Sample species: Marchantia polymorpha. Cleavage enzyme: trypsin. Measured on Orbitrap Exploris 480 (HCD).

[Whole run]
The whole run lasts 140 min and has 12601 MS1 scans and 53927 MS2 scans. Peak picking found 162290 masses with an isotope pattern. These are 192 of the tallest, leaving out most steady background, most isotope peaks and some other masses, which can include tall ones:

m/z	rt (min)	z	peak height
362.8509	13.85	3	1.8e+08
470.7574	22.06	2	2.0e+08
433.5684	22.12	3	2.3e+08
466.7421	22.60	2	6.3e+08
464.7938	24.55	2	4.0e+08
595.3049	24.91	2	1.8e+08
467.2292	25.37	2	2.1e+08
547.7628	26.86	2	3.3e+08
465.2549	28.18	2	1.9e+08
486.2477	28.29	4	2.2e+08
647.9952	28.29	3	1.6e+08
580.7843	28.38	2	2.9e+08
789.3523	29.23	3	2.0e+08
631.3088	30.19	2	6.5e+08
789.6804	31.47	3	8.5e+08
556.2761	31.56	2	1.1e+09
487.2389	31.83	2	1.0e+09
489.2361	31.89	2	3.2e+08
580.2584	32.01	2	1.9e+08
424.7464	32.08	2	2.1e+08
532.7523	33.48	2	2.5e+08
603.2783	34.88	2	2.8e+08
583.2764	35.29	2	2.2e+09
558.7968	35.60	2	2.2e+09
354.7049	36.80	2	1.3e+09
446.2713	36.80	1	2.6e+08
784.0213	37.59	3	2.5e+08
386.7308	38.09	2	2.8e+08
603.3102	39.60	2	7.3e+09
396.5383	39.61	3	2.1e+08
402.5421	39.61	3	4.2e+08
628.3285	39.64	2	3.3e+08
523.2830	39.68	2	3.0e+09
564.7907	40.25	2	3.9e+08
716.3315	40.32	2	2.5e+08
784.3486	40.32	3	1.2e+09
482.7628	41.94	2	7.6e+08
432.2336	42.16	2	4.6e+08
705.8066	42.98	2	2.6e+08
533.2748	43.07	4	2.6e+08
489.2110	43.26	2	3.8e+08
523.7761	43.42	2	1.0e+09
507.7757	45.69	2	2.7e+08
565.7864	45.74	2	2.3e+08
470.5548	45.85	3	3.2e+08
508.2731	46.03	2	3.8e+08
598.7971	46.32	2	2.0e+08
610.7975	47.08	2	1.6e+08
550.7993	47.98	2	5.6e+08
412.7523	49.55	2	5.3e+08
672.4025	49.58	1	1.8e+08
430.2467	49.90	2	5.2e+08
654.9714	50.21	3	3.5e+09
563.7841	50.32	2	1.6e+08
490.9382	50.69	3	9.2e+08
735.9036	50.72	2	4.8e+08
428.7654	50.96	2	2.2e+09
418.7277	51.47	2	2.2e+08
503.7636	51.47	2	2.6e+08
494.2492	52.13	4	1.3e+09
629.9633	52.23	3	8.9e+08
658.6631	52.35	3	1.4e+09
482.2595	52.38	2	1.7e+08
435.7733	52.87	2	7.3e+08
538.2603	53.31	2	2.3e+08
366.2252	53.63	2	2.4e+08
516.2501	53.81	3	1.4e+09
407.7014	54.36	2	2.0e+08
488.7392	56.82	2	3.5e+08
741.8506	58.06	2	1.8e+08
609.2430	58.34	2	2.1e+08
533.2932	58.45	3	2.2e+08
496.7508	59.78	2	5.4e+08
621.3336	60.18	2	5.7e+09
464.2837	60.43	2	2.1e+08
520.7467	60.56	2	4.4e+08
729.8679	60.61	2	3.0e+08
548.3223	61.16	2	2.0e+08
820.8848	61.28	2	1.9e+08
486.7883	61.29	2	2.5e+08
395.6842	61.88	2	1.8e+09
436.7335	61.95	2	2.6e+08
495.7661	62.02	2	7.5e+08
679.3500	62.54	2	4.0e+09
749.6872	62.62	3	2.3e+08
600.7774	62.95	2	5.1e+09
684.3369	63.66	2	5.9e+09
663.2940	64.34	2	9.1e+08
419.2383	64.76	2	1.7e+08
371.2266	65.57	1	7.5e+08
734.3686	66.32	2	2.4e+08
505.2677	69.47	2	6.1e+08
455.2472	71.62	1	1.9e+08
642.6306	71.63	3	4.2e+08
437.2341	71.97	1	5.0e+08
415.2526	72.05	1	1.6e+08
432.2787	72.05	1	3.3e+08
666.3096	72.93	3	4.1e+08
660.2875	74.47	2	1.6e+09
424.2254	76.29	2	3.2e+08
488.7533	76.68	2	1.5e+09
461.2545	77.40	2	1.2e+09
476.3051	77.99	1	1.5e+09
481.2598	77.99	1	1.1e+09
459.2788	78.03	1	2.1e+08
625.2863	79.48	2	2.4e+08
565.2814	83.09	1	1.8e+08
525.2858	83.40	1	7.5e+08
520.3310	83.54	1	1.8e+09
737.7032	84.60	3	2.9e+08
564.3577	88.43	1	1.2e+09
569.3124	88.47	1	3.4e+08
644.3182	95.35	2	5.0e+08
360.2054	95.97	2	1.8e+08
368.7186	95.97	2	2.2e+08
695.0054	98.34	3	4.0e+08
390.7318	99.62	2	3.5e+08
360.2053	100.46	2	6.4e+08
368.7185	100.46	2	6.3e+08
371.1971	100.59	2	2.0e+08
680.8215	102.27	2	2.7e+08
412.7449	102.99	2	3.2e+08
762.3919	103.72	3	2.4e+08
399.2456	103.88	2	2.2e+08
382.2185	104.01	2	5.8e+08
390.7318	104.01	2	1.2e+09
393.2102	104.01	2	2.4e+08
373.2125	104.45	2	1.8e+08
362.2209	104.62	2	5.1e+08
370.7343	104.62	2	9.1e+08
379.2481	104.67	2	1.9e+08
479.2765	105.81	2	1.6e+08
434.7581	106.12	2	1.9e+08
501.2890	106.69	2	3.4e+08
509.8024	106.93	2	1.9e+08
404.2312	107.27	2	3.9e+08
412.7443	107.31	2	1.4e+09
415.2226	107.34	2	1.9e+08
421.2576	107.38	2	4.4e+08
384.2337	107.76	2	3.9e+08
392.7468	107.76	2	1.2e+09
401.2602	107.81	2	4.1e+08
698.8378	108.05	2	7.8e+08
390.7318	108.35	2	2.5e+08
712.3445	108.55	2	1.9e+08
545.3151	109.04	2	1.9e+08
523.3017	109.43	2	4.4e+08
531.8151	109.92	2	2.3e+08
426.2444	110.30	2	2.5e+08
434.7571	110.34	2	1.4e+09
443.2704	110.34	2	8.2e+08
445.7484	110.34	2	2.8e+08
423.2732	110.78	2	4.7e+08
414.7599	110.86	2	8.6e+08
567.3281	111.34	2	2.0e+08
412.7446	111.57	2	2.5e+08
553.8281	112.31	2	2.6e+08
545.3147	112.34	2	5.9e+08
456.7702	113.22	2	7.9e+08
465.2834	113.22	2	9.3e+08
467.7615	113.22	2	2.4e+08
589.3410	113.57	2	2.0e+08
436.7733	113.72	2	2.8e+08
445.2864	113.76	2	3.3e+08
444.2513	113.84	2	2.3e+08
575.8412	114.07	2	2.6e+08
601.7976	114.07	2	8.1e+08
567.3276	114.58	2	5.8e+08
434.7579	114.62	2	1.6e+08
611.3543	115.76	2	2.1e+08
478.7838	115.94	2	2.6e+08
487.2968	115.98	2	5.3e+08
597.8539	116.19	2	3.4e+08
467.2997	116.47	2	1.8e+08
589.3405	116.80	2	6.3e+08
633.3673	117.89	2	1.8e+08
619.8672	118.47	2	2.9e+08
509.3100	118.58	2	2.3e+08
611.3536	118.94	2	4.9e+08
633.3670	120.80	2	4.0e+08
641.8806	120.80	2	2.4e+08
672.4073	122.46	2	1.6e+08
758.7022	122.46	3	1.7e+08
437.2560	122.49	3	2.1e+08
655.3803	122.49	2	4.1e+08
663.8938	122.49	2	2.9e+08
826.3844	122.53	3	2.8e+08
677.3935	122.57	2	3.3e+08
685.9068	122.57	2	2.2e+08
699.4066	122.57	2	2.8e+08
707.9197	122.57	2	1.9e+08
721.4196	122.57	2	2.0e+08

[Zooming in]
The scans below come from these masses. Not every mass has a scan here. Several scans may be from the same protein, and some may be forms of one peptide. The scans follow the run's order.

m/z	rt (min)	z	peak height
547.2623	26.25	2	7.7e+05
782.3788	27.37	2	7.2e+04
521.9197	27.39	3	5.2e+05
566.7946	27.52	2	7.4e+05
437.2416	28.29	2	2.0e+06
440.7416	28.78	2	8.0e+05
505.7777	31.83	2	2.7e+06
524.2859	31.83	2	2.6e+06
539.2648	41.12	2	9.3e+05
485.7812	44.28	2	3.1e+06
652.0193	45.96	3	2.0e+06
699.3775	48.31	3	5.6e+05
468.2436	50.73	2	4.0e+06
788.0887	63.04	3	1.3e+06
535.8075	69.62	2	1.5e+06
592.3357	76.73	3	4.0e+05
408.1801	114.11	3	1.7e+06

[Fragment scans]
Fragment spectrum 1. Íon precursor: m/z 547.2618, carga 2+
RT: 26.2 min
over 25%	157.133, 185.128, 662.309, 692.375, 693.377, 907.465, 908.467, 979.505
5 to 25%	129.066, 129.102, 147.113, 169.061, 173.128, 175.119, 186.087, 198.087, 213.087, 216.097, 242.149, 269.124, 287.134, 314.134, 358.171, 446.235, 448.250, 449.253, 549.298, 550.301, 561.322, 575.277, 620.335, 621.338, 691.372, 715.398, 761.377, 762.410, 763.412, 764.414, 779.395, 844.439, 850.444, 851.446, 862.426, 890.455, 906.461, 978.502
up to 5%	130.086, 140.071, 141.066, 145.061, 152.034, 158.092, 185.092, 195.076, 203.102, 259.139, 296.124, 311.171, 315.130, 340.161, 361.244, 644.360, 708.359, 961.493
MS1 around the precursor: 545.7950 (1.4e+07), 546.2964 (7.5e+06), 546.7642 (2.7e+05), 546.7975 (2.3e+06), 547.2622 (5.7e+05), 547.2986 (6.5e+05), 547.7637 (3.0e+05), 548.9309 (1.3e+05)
Interpreted peaks: 186.09 is b2, 169.06 is b2-NH3, 844.44 is y8-CH4SO, 715.40 is y7-CH4SO, 287.13 is a3, 147.11 is y1, 779.40 is y7, 129.10 is y1-H2O, 561.32 is y5, 361.24 is y3, 158.09 is a2, 644.36 is y6-CH4SO, 130.09 is y1-NH3, 708.36 is y6, 315.13 is b3
Best hit: GQEAM(+15.99)AETLK
Reliability: fairly confident, 90%
Alternative assignments: ETTVSEAAER with an M+1 precursor (doubtful, 5%)
Source protein: ATP-dependent Clp protease proteolytic subunit (AXG93_1433s1320, A0A176WA01)
Likely co-fragmented peptide: IAGSAAATATTR (2+, m/z 545.80): 175.12 is y1, 185.13 is b2, 242.15 is b3, 448.25 is y4, 549.30 is y5, 620.34 is y6, 691.37 is y7, 762.41 is y8, 906.46 is y10

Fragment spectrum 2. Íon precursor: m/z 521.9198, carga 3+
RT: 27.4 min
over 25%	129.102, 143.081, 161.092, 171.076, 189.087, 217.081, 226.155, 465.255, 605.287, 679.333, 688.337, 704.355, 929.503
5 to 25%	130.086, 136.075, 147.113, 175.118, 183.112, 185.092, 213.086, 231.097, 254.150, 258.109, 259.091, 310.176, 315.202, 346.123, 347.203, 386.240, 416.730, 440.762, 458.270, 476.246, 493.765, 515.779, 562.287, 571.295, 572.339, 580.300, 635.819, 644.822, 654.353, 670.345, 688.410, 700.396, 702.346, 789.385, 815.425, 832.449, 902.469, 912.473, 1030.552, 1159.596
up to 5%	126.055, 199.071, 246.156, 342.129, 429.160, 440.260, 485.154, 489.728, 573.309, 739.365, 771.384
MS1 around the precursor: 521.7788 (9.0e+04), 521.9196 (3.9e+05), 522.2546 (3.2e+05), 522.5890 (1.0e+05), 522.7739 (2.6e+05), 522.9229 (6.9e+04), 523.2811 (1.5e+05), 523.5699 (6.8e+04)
Interpreted peaks: 929.50 is y8, 688.34 is y12^2, 161.09 is a2, 189.09 is b2, 465.26 is y8^2, 704.36 is y6, 605.29 is y5, 226.16 is internal PK, 217.08 is internal SE, 171.08 is b2-H2O, 679.33 is y12-H2O^2, 175.12 is y1, 571.30 is y10-H2O^2, 476.25 is y4, 644.82 is y11^2, 832.45 is y7, 346.12 is internal SEE, 515.78 is y9^2, 635.82 is y11-H2O^2, 580.30 is y10^2, 213.09 is internal ET-H2O, 347.20 is y3, 815.43 is y7-NH3, 1030.55 is y9, 231.10 is internal ET, 416.73 is y7^2, 258.11 is b3-H2O, 1159.60 is y10, 912.47 is y8-NH3, 259.09 is internal EE, 246.16 is y2, 199.07 is internal SE-H2O
Best hit: STSEETPKVEETAR
Reliability: confident, 99%
Source protein: CRAL-TRIO domain-containing protein (AXG93_725s1190, A0A176WE05)

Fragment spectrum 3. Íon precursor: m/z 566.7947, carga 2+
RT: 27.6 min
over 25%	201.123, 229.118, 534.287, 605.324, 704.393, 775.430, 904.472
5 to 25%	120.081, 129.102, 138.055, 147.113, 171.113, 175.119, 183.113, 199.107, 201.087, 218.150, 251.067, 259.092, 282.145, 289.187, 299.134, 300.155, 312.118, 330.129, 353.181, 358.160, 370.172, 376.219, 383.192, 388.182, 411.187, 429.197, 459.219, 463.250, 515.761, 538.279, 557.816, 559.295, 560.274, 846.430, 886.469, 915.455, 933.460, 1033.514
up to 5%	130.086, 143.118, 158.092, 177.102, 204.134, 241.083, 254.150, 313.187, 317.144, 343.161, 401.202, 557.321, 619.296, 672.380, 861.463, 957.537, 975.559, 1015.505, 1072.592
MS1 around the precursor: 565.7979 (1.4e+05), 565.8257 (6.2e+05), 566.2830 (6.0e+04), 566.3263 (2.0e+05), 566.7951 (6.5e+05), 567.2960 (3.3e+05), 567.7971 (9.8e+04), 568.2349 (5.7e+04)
Interpreted peaks: 201.12 is a2, 605.32 is y7, 229.12 is b2, 904.47 is y10, 704.39 is y8, 775.43 is y9, 534.29 is y6, 358.16 is b3, 463.25 is y5, 1033.51 is y11, 429.20 is b4, 376.22 is y4, 330.13 is internal EEA, 201.09 is internal EA, 129.10 is y1-H2O, 171.11 is internal AV, 218.15 is y2, 147.11 is y1, 289.19 is y3, 259.09 is internal EE, 312.12 is internal EEA-H2O, 886.47 is y10-H2O, 300.16 is internal EAV, 411.19 is b4-H2O, 282.15 is internal EAV-H2O, 1015.51 is y11-H2O, 130.09 is y1-NH3, 401.20 is a4, 143.12 is internal AV-CO, 241.08 is internal EE-H2O, 317.14 is internal AASS, 313.19 is internal AVAA
Best hit: VEEAVAASSAAK
Reliability: confident, 99%
Source protein: CRAL-TRIO domain-containing protein (AXG93_725s1190, A0A176WE05)

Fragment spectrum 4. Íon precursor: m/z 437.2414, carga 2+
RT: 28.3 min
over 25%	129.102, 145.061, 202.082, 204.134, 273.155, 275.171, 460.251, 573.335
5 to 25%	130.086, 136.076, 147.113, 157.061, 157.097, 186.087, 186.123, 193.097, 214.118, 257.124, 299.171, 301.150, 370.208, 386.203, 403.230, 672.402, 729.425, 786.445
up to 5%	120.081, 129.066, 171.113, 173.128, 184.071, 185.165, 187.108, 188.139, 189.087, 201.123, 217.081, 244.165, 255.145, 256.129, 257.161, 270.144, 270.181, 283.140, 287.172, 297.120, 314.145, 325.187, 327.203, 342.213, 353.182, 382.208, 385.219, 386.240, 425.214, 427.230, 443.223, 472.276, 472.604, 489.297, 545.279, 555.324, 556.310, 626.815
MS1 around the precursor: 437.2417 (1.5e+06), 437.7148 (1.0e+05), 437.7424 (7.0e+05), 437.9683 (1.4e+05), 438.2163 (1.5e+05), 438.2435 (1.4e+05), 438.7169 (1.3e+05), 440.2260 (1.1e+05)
Interpreted peaks: 573.34 is y6, 460.25 is y5, 202.08 is b3, 129.10 is y1-H2O, 273.16 is a4, 275.17 is y3, 145.06 is b2, 204.13 is y2, 301.15 is b4, 299.17 is internal LGQ, 729.43 is y8, 147.11 is y1, 186.09 is internal GQ, 186.12 is y2-H2O, 786.45 is y9, 672.40 is y7, 130.09 is y1-NH3, 370.21 is internal LGQA, 257.12 is internal GQA, 403.23 is y4, 386.20 is y4-NH3, 214.12 is internal GGV, 157.10 is internal GV, 443.22 is y5-NH3, 184.07 is b3-H2O, 287.17 is y6^2, 385.22 is y4-H2O, 314.15 is internal GQAG, 556.31 is y6-NH3, 270.18 is internal GVL, 129.07 is internal AG, 283.14 is b4-H2O, 171.11 is internal LG, 327.20 is internal GGVL, 187.11 is y2-NH3, 257.16 is y3-H2O
Best hit: SGGVLGQAGK
Reliability: confident, 99%
Source protein: RRM domain-containing protein (AXG93_17s1010, A0A176VI22)

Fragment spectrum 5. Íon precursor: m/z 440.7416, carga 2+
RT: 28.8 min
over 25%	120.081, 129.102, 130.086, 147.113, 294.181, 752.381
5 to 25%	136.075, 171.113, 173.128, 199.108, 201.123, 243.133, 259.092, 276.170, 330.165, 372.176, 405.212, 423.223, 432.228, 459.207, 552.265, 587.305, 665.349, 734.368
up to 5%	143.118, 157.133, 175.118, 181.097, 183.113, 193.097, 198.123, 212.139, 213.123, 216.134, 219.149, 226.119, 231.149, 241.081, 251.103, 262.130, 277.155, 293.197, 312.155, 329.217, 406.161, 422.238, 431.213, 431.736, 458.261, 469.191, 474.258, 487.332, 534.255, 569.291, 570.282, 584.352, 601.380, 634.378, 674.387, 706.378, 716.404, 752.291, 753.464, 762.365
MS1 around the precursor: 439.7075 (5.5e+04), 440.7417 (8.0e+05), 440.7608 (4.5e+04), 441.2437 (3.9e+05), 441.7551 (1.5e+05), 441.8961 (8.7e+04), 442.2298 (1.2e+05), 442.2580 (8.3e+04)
Interpreted peaks: 129.10 is y1-H2O, 752.38 is y6, 294.18 is y2, 147.11 is y1, 120.08 is imm F, 130.09 is y1-NH3, 665.35 is y5, 552.27 is y4, 459.21 is internal SLEE, 259.09 is internal EE, 423.22 is y3, 201.12 is internal SL, 432.23 is parent-NH3^2, 405.21 is y3-H2O, 330.17 is internal SLE, 173.13 is internal SL-CO, 372.18 is internal LEE, 276.17 is y2-H2O, 734.37 is b6, 243.13 is internal LE, 587.31 is b5, 199.11 is b2-NH3, 534.26 is y4-H2O, 569.29 is b5-H2O, 570.28 is b5-NH3, 216.13 is b2, 198.12 is b2-H2O, 312.16 is internal SLE-H2O, 431.74 is parent-H2O^2, 241.08 is internal EE-H2O, 406.16 is internal EEF, 458.26 is b4, 706.38 is a6, 183.11 is internal SL-H2O, 329.22 is b3, 277.16 is y2-NH3
Best hit: KSLEEFK
Reliability: confident, 99%
Source protein: CRAL-TRIO domain-containing protein (AXG93_725s1190, A0A176WE05)

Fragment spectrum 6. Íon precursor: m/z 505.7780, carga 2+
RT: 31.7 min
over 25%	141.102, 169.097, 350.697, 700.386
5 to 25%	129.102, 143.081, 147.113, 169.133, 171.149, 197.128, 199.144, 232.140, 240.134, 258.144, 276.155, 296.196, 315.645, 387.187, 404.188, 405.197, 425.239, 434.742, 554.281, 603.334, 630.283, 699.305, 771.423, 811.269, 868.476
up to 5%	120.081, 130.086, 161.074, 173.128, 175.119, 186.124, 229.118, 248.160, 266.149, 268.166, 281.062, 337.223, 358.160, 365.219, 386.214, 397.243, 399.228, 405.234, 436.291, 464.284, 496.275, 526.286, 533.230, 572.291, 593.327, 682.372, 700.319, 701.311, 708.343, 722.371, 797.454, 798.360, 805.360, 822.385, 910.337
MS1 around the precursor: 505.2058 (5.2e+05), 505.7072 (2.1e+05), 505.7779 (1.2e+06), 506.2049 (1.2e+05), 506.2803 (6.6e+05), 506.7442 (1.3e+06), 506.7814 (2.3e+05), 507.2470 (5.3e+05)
Interpreted peaks: 700.39 is y6, 141.10 is internal AP-CO, 169.10 is internal AP, 350.70 is y6^2, 771.42 is y7, 171.15 is internal VV-CO, 868.48 is y8, 143.08 is b2, 434.74 is y8^2, 425.24 is internal PVVE, 197.13 is internal PV, 129.10 is y1-H2O, 240.13 is b3, 276.16 is y2, 169.13 is internal PV-CO, 603.33 is y5, 405.20 is y3, 199.14 is internal VV, 147.11 is y1, 554.28 is internal PVVEE, 387.19 is y3-H2O, 296.20 is internal PVV, 258.14 is y2-H2O, 130.09 is y1-NH3, 593.33 is internal PAPVVE, 229.12 is internal VE, 386.21 is y7^2, 682.37 is y6-H2O, 365.22 is internal PAPV, 464.28 is internal PAPVV, 358.16 is internal VEE, 266.15 is internal PAP, 268.17 is internal APV
Best hit: AAPAPVVEEK
Reliability: confident, 99%
Source protein: CRAL-TRIO domain-containing protein (AXG93_725s1190, A0A176WE05)

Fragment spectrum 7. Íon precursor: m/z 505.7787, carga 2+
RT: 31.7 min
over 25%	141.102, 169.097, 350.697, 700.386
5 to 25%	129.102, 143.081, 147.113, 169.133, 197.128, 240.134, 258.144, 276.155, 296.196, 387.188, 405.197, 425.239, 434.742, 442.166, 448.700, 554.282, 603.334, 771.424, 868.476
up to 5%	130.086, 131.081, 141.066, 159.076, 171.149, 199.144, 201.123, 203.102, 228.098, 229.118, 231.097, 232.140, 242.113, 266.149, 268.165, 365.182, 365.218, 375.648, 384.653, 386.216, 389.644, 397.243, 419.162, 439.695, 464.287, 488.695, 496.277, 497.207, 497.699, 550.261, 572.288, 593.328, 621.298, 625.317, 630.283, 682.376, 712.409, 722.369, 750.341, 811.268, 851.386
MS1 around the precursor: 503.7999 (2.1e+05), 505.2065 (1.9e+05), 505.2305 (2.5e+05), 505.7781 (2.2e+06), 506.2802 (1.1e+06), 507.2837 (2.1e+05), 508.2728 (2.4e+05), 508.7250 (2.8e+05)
Same precursor as scan 6 and at about the same time. The peaks in common include scan 6's y3, y5, y6, y6^2, y7, y7^2, y8 and y8^2.
Interpreted peaks: 700.39 is y6, 141.10 is internal AP-CO, 350.70 is y6^2, 169.10 is internal AP, 771.42 is y7, 868.48 is y8, 143.08 is b2, 434.74 is y8^2, 197.13 is internal PV, 425.24 is internal PVVE, 169.13 is internal PV-CO, 276.16 is y2, 147.11 is y1, 129.10 is y1-H2O, 240.13 is b3, 554.28 is internal PVVEE, 603.33 is y5, 405.20 is y3, 296.20 is internal PVV, 387.19 is y3-H2O, 258.14 is y2-H2O, 130.09 is y1-NH3, 365.22 is internal PAPV, 229.12 is internal VE, 593.33 is internal PAPVVE, 464.29 is internal PAPVV, 201.12 is internal VE-CO, 682.38 is y6-H2O, 171.15 is internal VV-CO, 386.22 is y7^2, 266.15 is internal PAP, 199.14 is internal VV, 268.17 is internal APV
Best hit: AAPAPVVEEK
Reliability: confident, 99%
Source protein: CRAL-TRIO domain-containing protein (AXG93_725s1190, A0A176WE05)

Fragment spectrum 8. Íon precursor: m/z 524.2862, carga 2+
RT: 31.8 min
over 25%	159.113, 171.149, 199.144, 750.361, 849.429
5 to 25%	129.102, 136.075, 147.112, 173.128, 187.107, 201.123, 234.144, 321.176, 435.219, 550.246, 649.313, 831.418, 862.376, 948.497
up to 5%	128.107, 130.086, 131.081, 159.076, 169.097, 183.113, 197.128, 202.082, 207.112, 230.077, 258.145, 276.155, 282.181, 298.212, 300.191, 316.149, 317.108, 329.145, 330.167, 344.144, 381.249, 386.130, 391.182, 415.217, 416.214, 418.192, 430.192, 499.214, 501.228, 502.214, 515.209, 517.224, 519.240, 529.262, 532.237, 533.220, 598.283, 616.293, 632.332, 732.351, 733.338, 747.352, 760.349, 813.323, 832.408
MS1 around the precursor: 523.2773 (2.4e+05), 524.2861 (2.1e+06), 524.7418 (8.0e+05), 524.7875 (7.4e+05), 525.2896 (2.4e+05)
Interpreted peaks: 171.15 is a2, 849.43 is y8, 199.14 is b2, 750.36 is y7, 649.31 is y6, 550.25 is y5, 435.22 is y4, 201.12 is internal VT, 173.13 is internal VT-CO, 321.18 is y3, 948.50 is y9, 234.14 is y2, 129.10 is y1-H2O, 147.11 is y1, 831.42 is y8-H2O, 832.41 is y8-NH3, 282.18 is internal VVT-H2O, 732.35 is y7-H2O, 533.22 is y5-NH3, 130.09 is y1-NH3, 418.19 is y4-NH3, 733.34 is y7-NH3, 183.11 is internal VT-H2O, 316.15 is internal TVD, 317.11 is internal DNS, 298.21 is b3, 300.19 is internal VVT, 381.25 is b4-H2O, 415.22 is internal VTVD, 416.21 is y8-H2O^2, 532.24 is y5-H2O, 202.08 is internal NS, 329.15 is internal VDN, 230.08 is internal DN, 430.19 is internal TVDN
Best hit: VVVTVDNSSK
Reliability: confident, 99%
Source protein: CRAL-TRIO domain-containing protein (AXG93_725s1190, A0A176WE05)

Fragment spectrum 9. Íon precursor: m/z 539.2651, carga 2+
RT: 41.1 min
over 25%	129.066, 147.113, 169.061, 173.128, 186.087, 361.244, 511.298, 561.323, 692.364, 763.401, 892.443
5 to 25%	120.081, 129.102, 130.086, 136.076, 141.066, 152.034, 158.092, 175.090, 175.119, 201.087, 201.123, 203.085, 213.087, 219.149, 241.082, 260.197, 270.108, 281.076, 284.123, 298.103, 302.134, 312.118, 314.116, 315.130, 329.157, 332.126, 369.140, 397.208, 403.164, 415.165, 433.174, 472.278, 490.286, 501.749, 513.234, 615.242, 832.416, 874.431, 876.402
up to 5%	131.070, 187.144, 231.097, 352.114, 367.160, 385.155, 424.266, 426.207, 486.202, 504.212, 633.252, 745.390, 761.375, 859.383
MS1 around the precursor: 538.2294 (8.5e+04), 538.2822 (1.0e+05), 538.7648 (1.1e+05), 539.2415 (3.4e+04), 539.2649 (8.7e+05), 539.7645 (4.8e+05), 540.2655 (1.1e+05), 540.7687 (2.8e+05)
Relative to scan 1, this peptide measures about 15.99 Da lighter. Recurring here: that scan's b2, b3, y1, y3 and y5. Moved by the same mass: scan 1's y6 to 692.36, y7 to 763.40.
Interpreted peaks: 186.09 is b2, 169.06 is b2-NH3, 892.44 is y8, 763.40 is y7, 561.32 is y5, 692.36 is y6, 361.24 is y3, 147.11 is y1, 490.29 is y4, 129.10 is y1-H2O, 315.13 is b3, 298.10 is b3-NH3, 260.20 is y2, 874.43 is y8-H2O, 130.09 is y1-NH3, 302.13 is internal AET, 201.09 is internal EA, 332.13 is internal EAM, 213.09 is internal ET-H2O, 203.09 is internal AM, 314.12 is internal EAM-H2O, 284.12 is internal AET-H2O, 433.17 is internal MAET, 403.16 is internal EAMA, 472.28 is y4-H2O, 158.09 is a2, 175.09 is internal AM-CO, 369.14 is b4-NH3, 501.75 is y9-H2O^2, 745.39 is y7-H2O, 231.10 is internal ET
Best hit: GQEAMAETLK
Reliability: confident, 99%
Source protein: ATP-dependent Clp protease proteolytic subunit (AXG93_1433s1320, A0A176WA01)

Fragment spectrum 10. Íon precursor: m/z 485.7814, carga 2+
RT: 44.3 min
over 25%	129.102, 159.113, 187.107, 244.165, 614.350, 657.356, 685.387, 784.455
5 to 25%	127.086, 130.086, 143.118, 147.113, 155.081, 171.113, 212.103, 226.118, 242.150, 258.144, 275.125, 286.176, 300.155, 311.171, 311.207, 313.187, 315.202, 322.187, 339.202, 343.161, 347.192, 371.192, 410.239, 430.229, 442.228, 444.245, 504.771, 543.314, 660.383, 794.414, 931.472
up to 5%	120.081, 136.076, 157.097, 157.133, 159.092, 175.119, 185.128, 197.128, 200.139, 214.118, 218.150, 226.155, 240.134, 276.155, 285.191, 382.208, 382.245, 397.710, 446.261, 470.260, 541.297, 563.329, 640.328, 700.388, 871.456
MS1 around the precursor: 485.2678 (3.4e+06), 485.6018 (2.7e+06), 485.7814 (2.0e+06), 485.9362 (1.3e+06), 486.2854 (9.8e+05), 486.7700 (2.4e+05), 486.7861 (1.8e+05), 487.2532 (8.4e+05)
Interpreted peaks: 159.11 is a2, 187.11 is b2, 685.39 is y7, 244.17 is y2, 784.46 is y8, 614.35 is y6, 129.10 is y1-H2O, 147.11 is y1, 130.09 is y1-NH3, 242.15 is internal VAA, 171.11 is internal VA, 315.20 is y3, 410.24 is b5-H2O, 143.12 is internal VA-CO, 444.25 is y4, 286.18 is b3, 543.31 is y5, 371.19 is internal AAVE, 339.20 is b4-H2O, 300.16 is internal AVE, 226.16 is y2-H2O
Best hit: SVVAAVEAPK
Reliability: confident, 99%
Source protein: CRAL-TRIO domain-containing protein (AXG93_725s1190, A0A176WE05)

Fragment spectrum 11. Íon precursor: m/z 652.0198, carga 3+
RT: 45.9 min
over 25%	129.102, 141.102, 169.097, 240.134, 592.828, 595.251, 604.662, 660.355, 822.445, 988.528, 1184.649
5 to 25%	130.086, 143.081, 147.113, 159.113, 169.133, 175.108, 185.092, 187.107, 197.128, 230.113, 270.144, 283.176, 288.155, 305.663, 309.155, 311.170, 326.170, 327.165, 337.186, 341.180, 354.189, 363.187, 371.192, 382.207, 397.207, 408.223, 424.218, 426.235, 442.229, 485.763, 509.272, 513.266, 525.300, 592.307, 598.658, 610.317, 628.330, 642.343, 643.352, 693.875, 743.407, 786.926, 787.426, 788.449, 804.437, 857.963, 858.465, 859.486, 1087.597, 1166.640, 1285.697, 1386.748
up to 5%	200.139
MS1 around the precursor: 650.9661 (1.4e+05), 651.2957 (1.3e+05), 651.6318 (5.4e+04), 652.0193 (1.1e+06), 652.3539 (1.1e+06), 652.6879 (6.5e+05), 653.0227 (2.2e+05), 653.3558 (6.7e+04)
Interpreted peaks: 1184.65 is y11, 592.83 is y11^2, 660.36 is y6, 169.10 is internal AP, 141.10 is internal AP-CO, 240.13 is b3, 129.10 is y1-H2O, 988.53 is y9, 604.66 is y18^3, 822.45 is y16^2, 643.35 is y12^2, 859.49 is y8, 693.88 is y13^2, 327.17 is internal PAAS, 311.17 is b4, 363.19 is y3, 788.45 is y7, 1386.75 is y13, 787.43 is b17-H2O^2, 858.47 is y17^2 M+1, 143.08 is b2, 1285.70 is y12, 786.93 is y15^2, 147.11 is y1, 169.13 is internal PV-CO, 1087.60 is y10, 857.96 is y17^2, 743.41 is y14^2, 326.17 is internal PVE, 525.30 is internal PVEAK, 397.21 is internal PVEA, 187.11 is internal SV, 159.11 is internal SV-CO, 197.13 is internal PV, 130.09 is y1-NH3, 270.14 is internal SVT-H2O, 382.21 is b5, 426.24 is internal EAKP, 230.11 is internal AAS, 485.76 is y9-H2O^2, 283.18 is a4, 642.34 is y6-H2O, 288.16 is internal SVT, 1166.64 is y11-H2O, 200.14 is internal AK
Best hit: AAPAASVTTPVEAKPTVSEK
Reliability: confident, 99%
Source protein: CRAL-TRIO domain-containing protein (AXG93_725s1190, A0A176WE05)

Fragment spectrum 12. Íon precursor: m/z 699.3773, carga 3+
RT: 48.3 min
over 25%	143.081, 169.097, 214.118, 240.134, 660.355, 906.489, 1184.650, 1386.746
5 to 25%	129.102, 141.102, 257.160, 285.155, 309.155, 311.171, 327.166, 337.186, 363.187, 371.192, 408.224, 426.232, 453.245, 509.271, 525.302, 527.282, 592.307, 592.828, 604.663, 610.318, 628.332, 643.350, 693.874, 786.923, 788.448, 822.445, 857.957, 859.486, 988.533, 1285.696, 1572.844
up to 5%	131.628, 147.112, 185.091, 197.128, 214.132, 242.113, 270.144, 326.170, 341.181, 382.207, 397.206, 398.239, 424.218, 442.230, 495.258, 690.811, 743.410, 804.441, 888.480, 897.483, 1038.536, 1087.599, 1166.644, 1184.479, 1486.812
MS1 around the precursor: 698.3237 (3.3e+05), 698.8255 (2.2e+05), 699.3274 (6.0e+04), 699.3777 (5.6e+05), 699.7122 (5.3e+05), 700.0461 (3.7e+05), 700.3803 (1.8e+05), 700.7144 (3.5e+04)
Against scan 11, this peptide measures about 142.07 Da heavier. Recurring here: scan 11's y12, y12^2, y13, y13^2, y14^2, y15^2, y16^2 and y17^2. Shifted by that mass: scan 11's b3 to 382.21 (b5 here), b4 to 453.25 (b6 here).
Interpreted peaks: 214.12 is b3, 1184.65 is y11, 169.10 is internal AP, 143.08 is b2, 660.36 is y6, 240.13 is internal AAP, 906.49 is y18^2, 1386.75 is y13, 592.83 is y11^2, 285.16 is b4, 141.10 is internal AP-CO, 257.16 is a4, 1285.70 is y12, 822.45 is y16^2, 327.17 is internal PAAS, 311.17 is internal AAAP, 859.49 is y8, 643.35 is y12^2, 693.87 is y13^2, 988.53 is y9, 786.92 is y15^2, 788.45 is y7, 129.10 is y1-H2O, 426.23 is internal EAKP, 857.96 is y17^2, 363.19 is y3, 1572.84 is y15, 527.28 is internal PAASVT, 525.30 is internal PVEAK, 453.25 is b6, 398.24 is internal AKPT, 1087.60 is y10, 743.41 is y14^2, 147.11 is y1, 897.48 is y18-H2O^2, 326.17 is internal PVE, 382.21 is b5, 397.21 is internal PVEA, 197.13 is internal PV, 1166.64 is y11-H2O
Best hit: AAAAPAASVTTPVEAKPTVSEK
Reliability: confident, 99%
Source protein: CRAL-TRIO domain-containing protein (AXG93_725s1190, A0A176WE05)

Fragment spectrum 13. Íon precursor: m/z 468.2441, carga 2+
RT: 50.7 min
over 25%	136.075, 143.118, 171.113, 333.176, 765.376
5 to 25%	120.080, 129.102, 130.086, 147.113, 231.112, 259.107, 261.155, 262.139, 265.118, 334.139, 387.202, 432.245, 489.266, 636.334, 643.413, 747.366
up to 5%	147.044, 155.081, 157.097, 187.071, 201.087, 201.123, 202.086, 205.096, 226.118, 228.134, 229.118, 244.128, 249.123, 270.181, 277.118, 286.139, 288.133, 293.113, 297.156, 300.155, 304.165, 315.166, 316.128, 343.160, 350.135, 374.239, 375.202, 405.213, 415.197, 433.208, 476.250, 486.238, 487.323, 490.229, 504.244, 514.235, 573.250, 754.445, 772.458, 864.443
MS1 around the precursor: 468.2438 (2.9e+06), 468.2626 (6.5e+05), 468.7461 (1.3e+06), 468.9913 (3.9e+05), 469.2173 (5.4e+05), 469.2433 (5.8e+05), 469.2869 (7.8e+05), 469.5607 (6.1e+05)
Interpreted peaks: 143.12 is a2, 171.11 is b2, 765.38 is y7, 333.18 is y3, 636.33 is y6, 129.10 is y1-H2O, 489.27 is y5, 262.14 is y2, 147.11 is y1, 747.37 is y7-H2O, 334.14 is internal EFG, 130.09 is y1-NH3, 432.25 is y4, 259.11 is internal EF-H2O, 120.08 is imm F, 157.10 is internal GV, 249.12 is internal EF-CO, 201.12 is internal VE-CO, 304.17 is internal FGV, 300.16 is b3, 244.13 is y2-H2O, 229.12 is internal VE, 433.21 is internal VEFG, 228.13 is internal GVA, 316.13 is internal EFG-H2O, 343.16 is internal GVAD, 286.14 is internal VAD, 205.10 is internal FG, 486.24 is b5-H2O, 864.44 is y8, 277.12 is internal EF, 375.20 is internal FGVA, 315.17 is y3-H2O, 187.07 is internal AD, 504.24 is b5, 476.25 is a5
Best hit: AVEFGVADK
Reliability: confident, 99%
Source protein: ATP-dependent Clp protease proteolytic subunit (AXG93_1433s1320, A0A176WA01)
Likely co-fragmented peptide: YEGVILNK (2+, m/z 468.26): 261.16 is y2, 293.11 is b2, 350.14 is b3, 374.24 is y3, 487.32 is y4, 643.41 is y6, 772.46 is y7

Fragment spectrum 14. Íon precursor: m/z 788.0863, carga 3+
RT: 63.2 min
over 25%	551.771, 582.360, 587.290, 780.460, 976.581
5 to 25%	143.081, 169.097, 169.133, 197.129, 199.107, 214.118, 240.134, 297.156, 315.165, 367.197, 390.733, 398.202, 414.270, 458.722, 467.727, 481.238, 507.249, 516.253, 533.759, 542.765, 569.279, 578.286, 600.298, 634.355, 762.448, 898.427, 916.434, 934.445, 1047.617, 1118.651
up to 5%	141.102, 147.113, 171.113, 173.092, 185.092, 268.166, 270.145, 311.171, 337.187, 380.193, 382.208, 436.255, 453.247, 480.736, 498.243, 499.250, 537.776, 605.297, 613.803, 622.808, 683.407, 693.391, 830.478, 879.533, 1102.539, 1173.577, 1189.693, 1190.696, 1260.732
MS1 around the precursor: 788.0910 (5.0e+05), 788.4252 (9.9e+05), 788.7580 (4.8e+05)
Interpreted peaks: 976.58 is y10, 780.46 is y8, 582.36 is y6, 414.27 is y4, 169.13 is internal PV-CO, 934.45 is b10, 169.10 is internal PA, 214.12 is b3, 1047.62 is y11, 143.08 is b2, 916.43 is b10-H2O, 390.73 is y8^2, 240.13 is internal PAA, 199.11 is internal PT, 197.13 is internal PV, 398.20 is b5-H2O, 367.20 is internal PTPA, 315.17 is b4, 1118.65 is y12, 762.45 is y8-H2O, 600.30 is b7-H2O, 297.16 is b4-H2O, 171.11 is internal AV, 1190.70 is y13 M+1, 879.53 is y9, 453.25 is internal PAAAAA, 436.26 is internal PAPAV, 268.17 is internal APV, 141.10 is internal PA-CO, 173.09 is internal AT, 382.21 is internal PAAAA, 337.19 is internal PAPA, 147.11 is y1, 311.17 is internal PAAA, 1189.69 is y13, 683.41 is y7, 270.15 is internal TPA, 1102.54 is b12, 499.25 is b6-H2O, 1260.73 is y14, 1173.58 is b13
Best hit: AAATTTTTTNPAAAAAPVPTPAPAVK
Reliability: fairly confident, 90%
Source protein: CRAL-TRIO domain-containing protein (AXG93_725s1190, A0A176WE05)

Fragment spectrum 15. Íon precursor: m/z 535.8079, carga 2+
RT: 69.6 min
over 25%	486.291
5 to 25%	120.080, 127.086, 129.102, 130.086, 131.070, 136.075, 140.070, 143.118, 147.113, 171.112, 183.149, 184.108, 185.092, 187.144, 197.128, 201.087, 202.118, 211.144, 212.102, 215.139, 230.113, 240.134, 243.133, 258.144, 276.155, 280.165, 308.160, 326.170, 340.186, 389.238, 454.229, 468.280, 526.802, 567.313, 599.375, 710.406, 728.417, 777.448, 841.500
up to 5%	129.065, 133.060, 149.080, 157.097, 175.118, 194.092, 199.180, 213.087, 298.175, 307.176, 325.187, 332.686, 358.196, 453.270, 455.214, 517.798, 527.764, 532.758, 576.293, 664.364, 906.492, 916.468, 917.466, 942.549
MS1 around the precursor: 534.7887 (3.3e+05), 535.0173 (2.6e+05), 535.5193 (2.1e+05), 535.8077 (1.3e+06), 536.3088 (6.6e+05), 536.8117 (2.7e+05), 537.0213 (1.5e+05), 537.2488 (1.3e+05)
Interpreted peaks: 486.29 is y4, 567.31 is b5-H2O, 599.38 is y5, 340.19 is internal EIP, 276.16 is y2, 526.80 is parent-H2O^2, 147.11 is y1, 454.23 is b4-H2O, 728.42 is y6, 258.14 is y2-H2O, 243.13 is internal IE, 212.10 is b2-H2O, 841.50 is y7, 130.09 is y1-NH3, 129.10 is y1-H2O, 215.14 is internal TI, 211.14 is internal IP, 326.17 is b3-NH3, 710.41 is y6-H2O, 183.15 is internal IP-CO, 202.12 is a2, 230.11 is b2, 777.45 is b7-H2O, 389.24 is y3, 187.14 is internal TI-CO, 468.28 is y4-H2O, 197.13 is internal TI-H2O, 213.09 is b2-NH3, 664.36 is b6-H2O, 455.21 is b4-NH3, 325.19 is b3-H2O, 453.27 is internal IEIP, 906.49 is b8-H2O, 942.55 is y8
Best hit: QTIEIPLEK
Reliability: confident, 99%
Source protein: CRAL-TRIO domain-containing protein (AXG93_725s1190, A0A176WE05)

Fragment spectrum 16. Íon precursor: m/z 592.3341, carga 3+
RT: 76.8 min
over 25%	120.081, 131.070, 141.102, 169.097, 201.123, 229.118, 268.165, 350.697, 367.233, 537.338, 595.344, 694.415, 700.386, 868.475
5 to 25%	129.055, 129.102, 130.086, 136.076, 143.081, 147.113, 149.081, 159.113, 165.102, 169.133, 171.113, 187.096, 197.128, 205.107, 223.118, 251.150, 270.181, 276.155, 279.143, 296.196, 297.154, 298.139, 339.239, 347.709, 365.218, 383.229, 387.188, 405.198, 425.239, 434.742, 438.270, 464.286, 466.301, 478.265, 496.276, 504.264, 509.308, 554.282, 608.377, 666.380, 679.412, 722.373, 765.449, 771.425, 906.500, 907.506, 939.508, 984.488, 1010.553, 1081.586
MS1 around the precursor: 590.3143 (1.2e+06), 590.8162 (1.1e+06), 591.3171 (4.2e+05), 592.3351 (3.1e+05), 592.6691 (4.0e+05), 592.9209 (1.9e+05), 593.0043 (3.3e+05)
Against scan 7, this peptide measures about 764.44 Da heavier. Shared peaks include that scan's y1, y2, y3, y6, y6^2, y7, y8 and y8^2.
Interpreted peaks: 700.39 is y6, 868.48 is y8, 169.10 is internal PA, 201.12 is a2, 229.12 is b2, 367.23 is internal PAVV, 595.34 is b6, 268.17 is internal PAV, 141.10 is internal PA-CO, 694.42 is b7, 350.70 is y6^2, 537.34 is internal PAVVVA, 504.26 is y4, 466.30 is internal PAVVV, 434.74 is y8^2, 496.28 is b5, 771.43 is y7, 425.24 is internal PVVE, 129.10 is y1-H2O, 197.13 is internal PV, 939.51 is y9, 765.45 is b8, 365.22 is internal PAPV, 147.11 is y1, 1010.55 is y10, 296.20 is internal PVV, 169.13 is internal PV-CO, 387.19 is y3-H2O, 1081.59 is y11, 270.18 is internal AVV, 554.28 is internal PVVEE, 464.29 is internal PAPVV, 130.09 is y1-NH3, 171.11 is internal AV, 478.27 is b5-H2O, 405.20 is y3, 276.16 is y2, 143.08 is internal AA, 298.14 is internal EPA
Best hit: VEPAVVVAAAPAPVVEEK
Reliability: confident, 99%
Source protein: CRAL-TRIO domain-containing protein (AXG93_725s1190, A0A176WE05)

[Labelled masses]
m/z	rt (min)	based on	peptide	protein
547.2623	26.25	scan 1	GQEAM(+15.99)AETLK	ATP-dependent Clp protease proteolytic subunit (A0A176WA01)
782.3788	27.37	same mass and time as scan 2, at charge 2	STSEETPKVEETAR	CRAL-TRIO domain-containing protein (A0A176WE05)
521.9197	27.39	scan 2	STSEETPKVEETAR	CRAL-TRIO domain-containing protein (A0A176WE05)
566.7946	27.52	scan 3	VEEAVAASSAAK	CRAL-TRIO domain-containing protein (A0A176WE05)
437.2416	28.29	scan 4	SGGVLGQAGK	RRM domain-containing protein (A0A176VI22)
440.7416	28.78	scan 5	KSLEEFK	CRAL-TRIO domain-containing protein (A0A176WE05)
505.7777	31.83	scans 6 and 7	AAPAPVVEEK	CRAL-TRIO domain-containing protein (A0A176WE05)
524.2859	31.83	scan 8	VVVTVDNSSK	CRAL-TRIO domain-containing protein (A0A176WE05)
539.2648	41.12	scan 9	GQEAMAETLK	ATP-dependent Clp protease proteolytic subunit (A0A176WA01)
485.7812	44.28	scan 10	SVVAAVEAPK	CRAL-TRIO domain-containing protein (A0A176WE05)
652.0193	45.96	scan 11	AAPAASVTTPVEAKPTVSEK	CRAL-TRIO domain-containing protein (A0A176WE05)
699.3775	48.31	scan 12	AAAAPAASVTTPVEAKPTVSEK	CRAL-TRIO domain-containing protein (A0A176WE05)
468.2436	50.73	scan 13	AVEFGVADK	ATP-dependent Clp protease proteolytic subunit (A0A176WA01)
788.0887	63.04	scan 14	AAATTTTTTNPAAAAAPVPTPAPAVK	CRAL-TRIO domain-containing protein (A0A176WE05)
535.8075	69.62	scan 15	QTIEIPLEK	CRAL-TRIO domain-containing protein (A0A176WE05)
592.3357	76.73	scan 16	VEPAVVVAAAPAPVVEEK	CRAL-TRIO domain-containing protein (A0A176WE05)
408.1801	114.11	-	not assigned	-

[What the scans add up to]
- Scans 1, 9 and 13: 2 peptides of ATP-dependent Clp protease proteolytic subunit (AXG93_1433s1320, A0A176WA01). These scans cover residues 289-297 and 302-311 of its 335 residues.
- Scans 2, 3, 5, 6, 7, 8, 10, 11, 12, 14, 15 and 16: 11 peptides of CRAL-TRIO domain-containing protein (AXG93_725s1190, A0A176WE05). These scans cover residues 10-21, 48-73, 80-89, 99-112, 154-160, 263-284, 361-378, 679-687 and 746-755 of its 769 residues.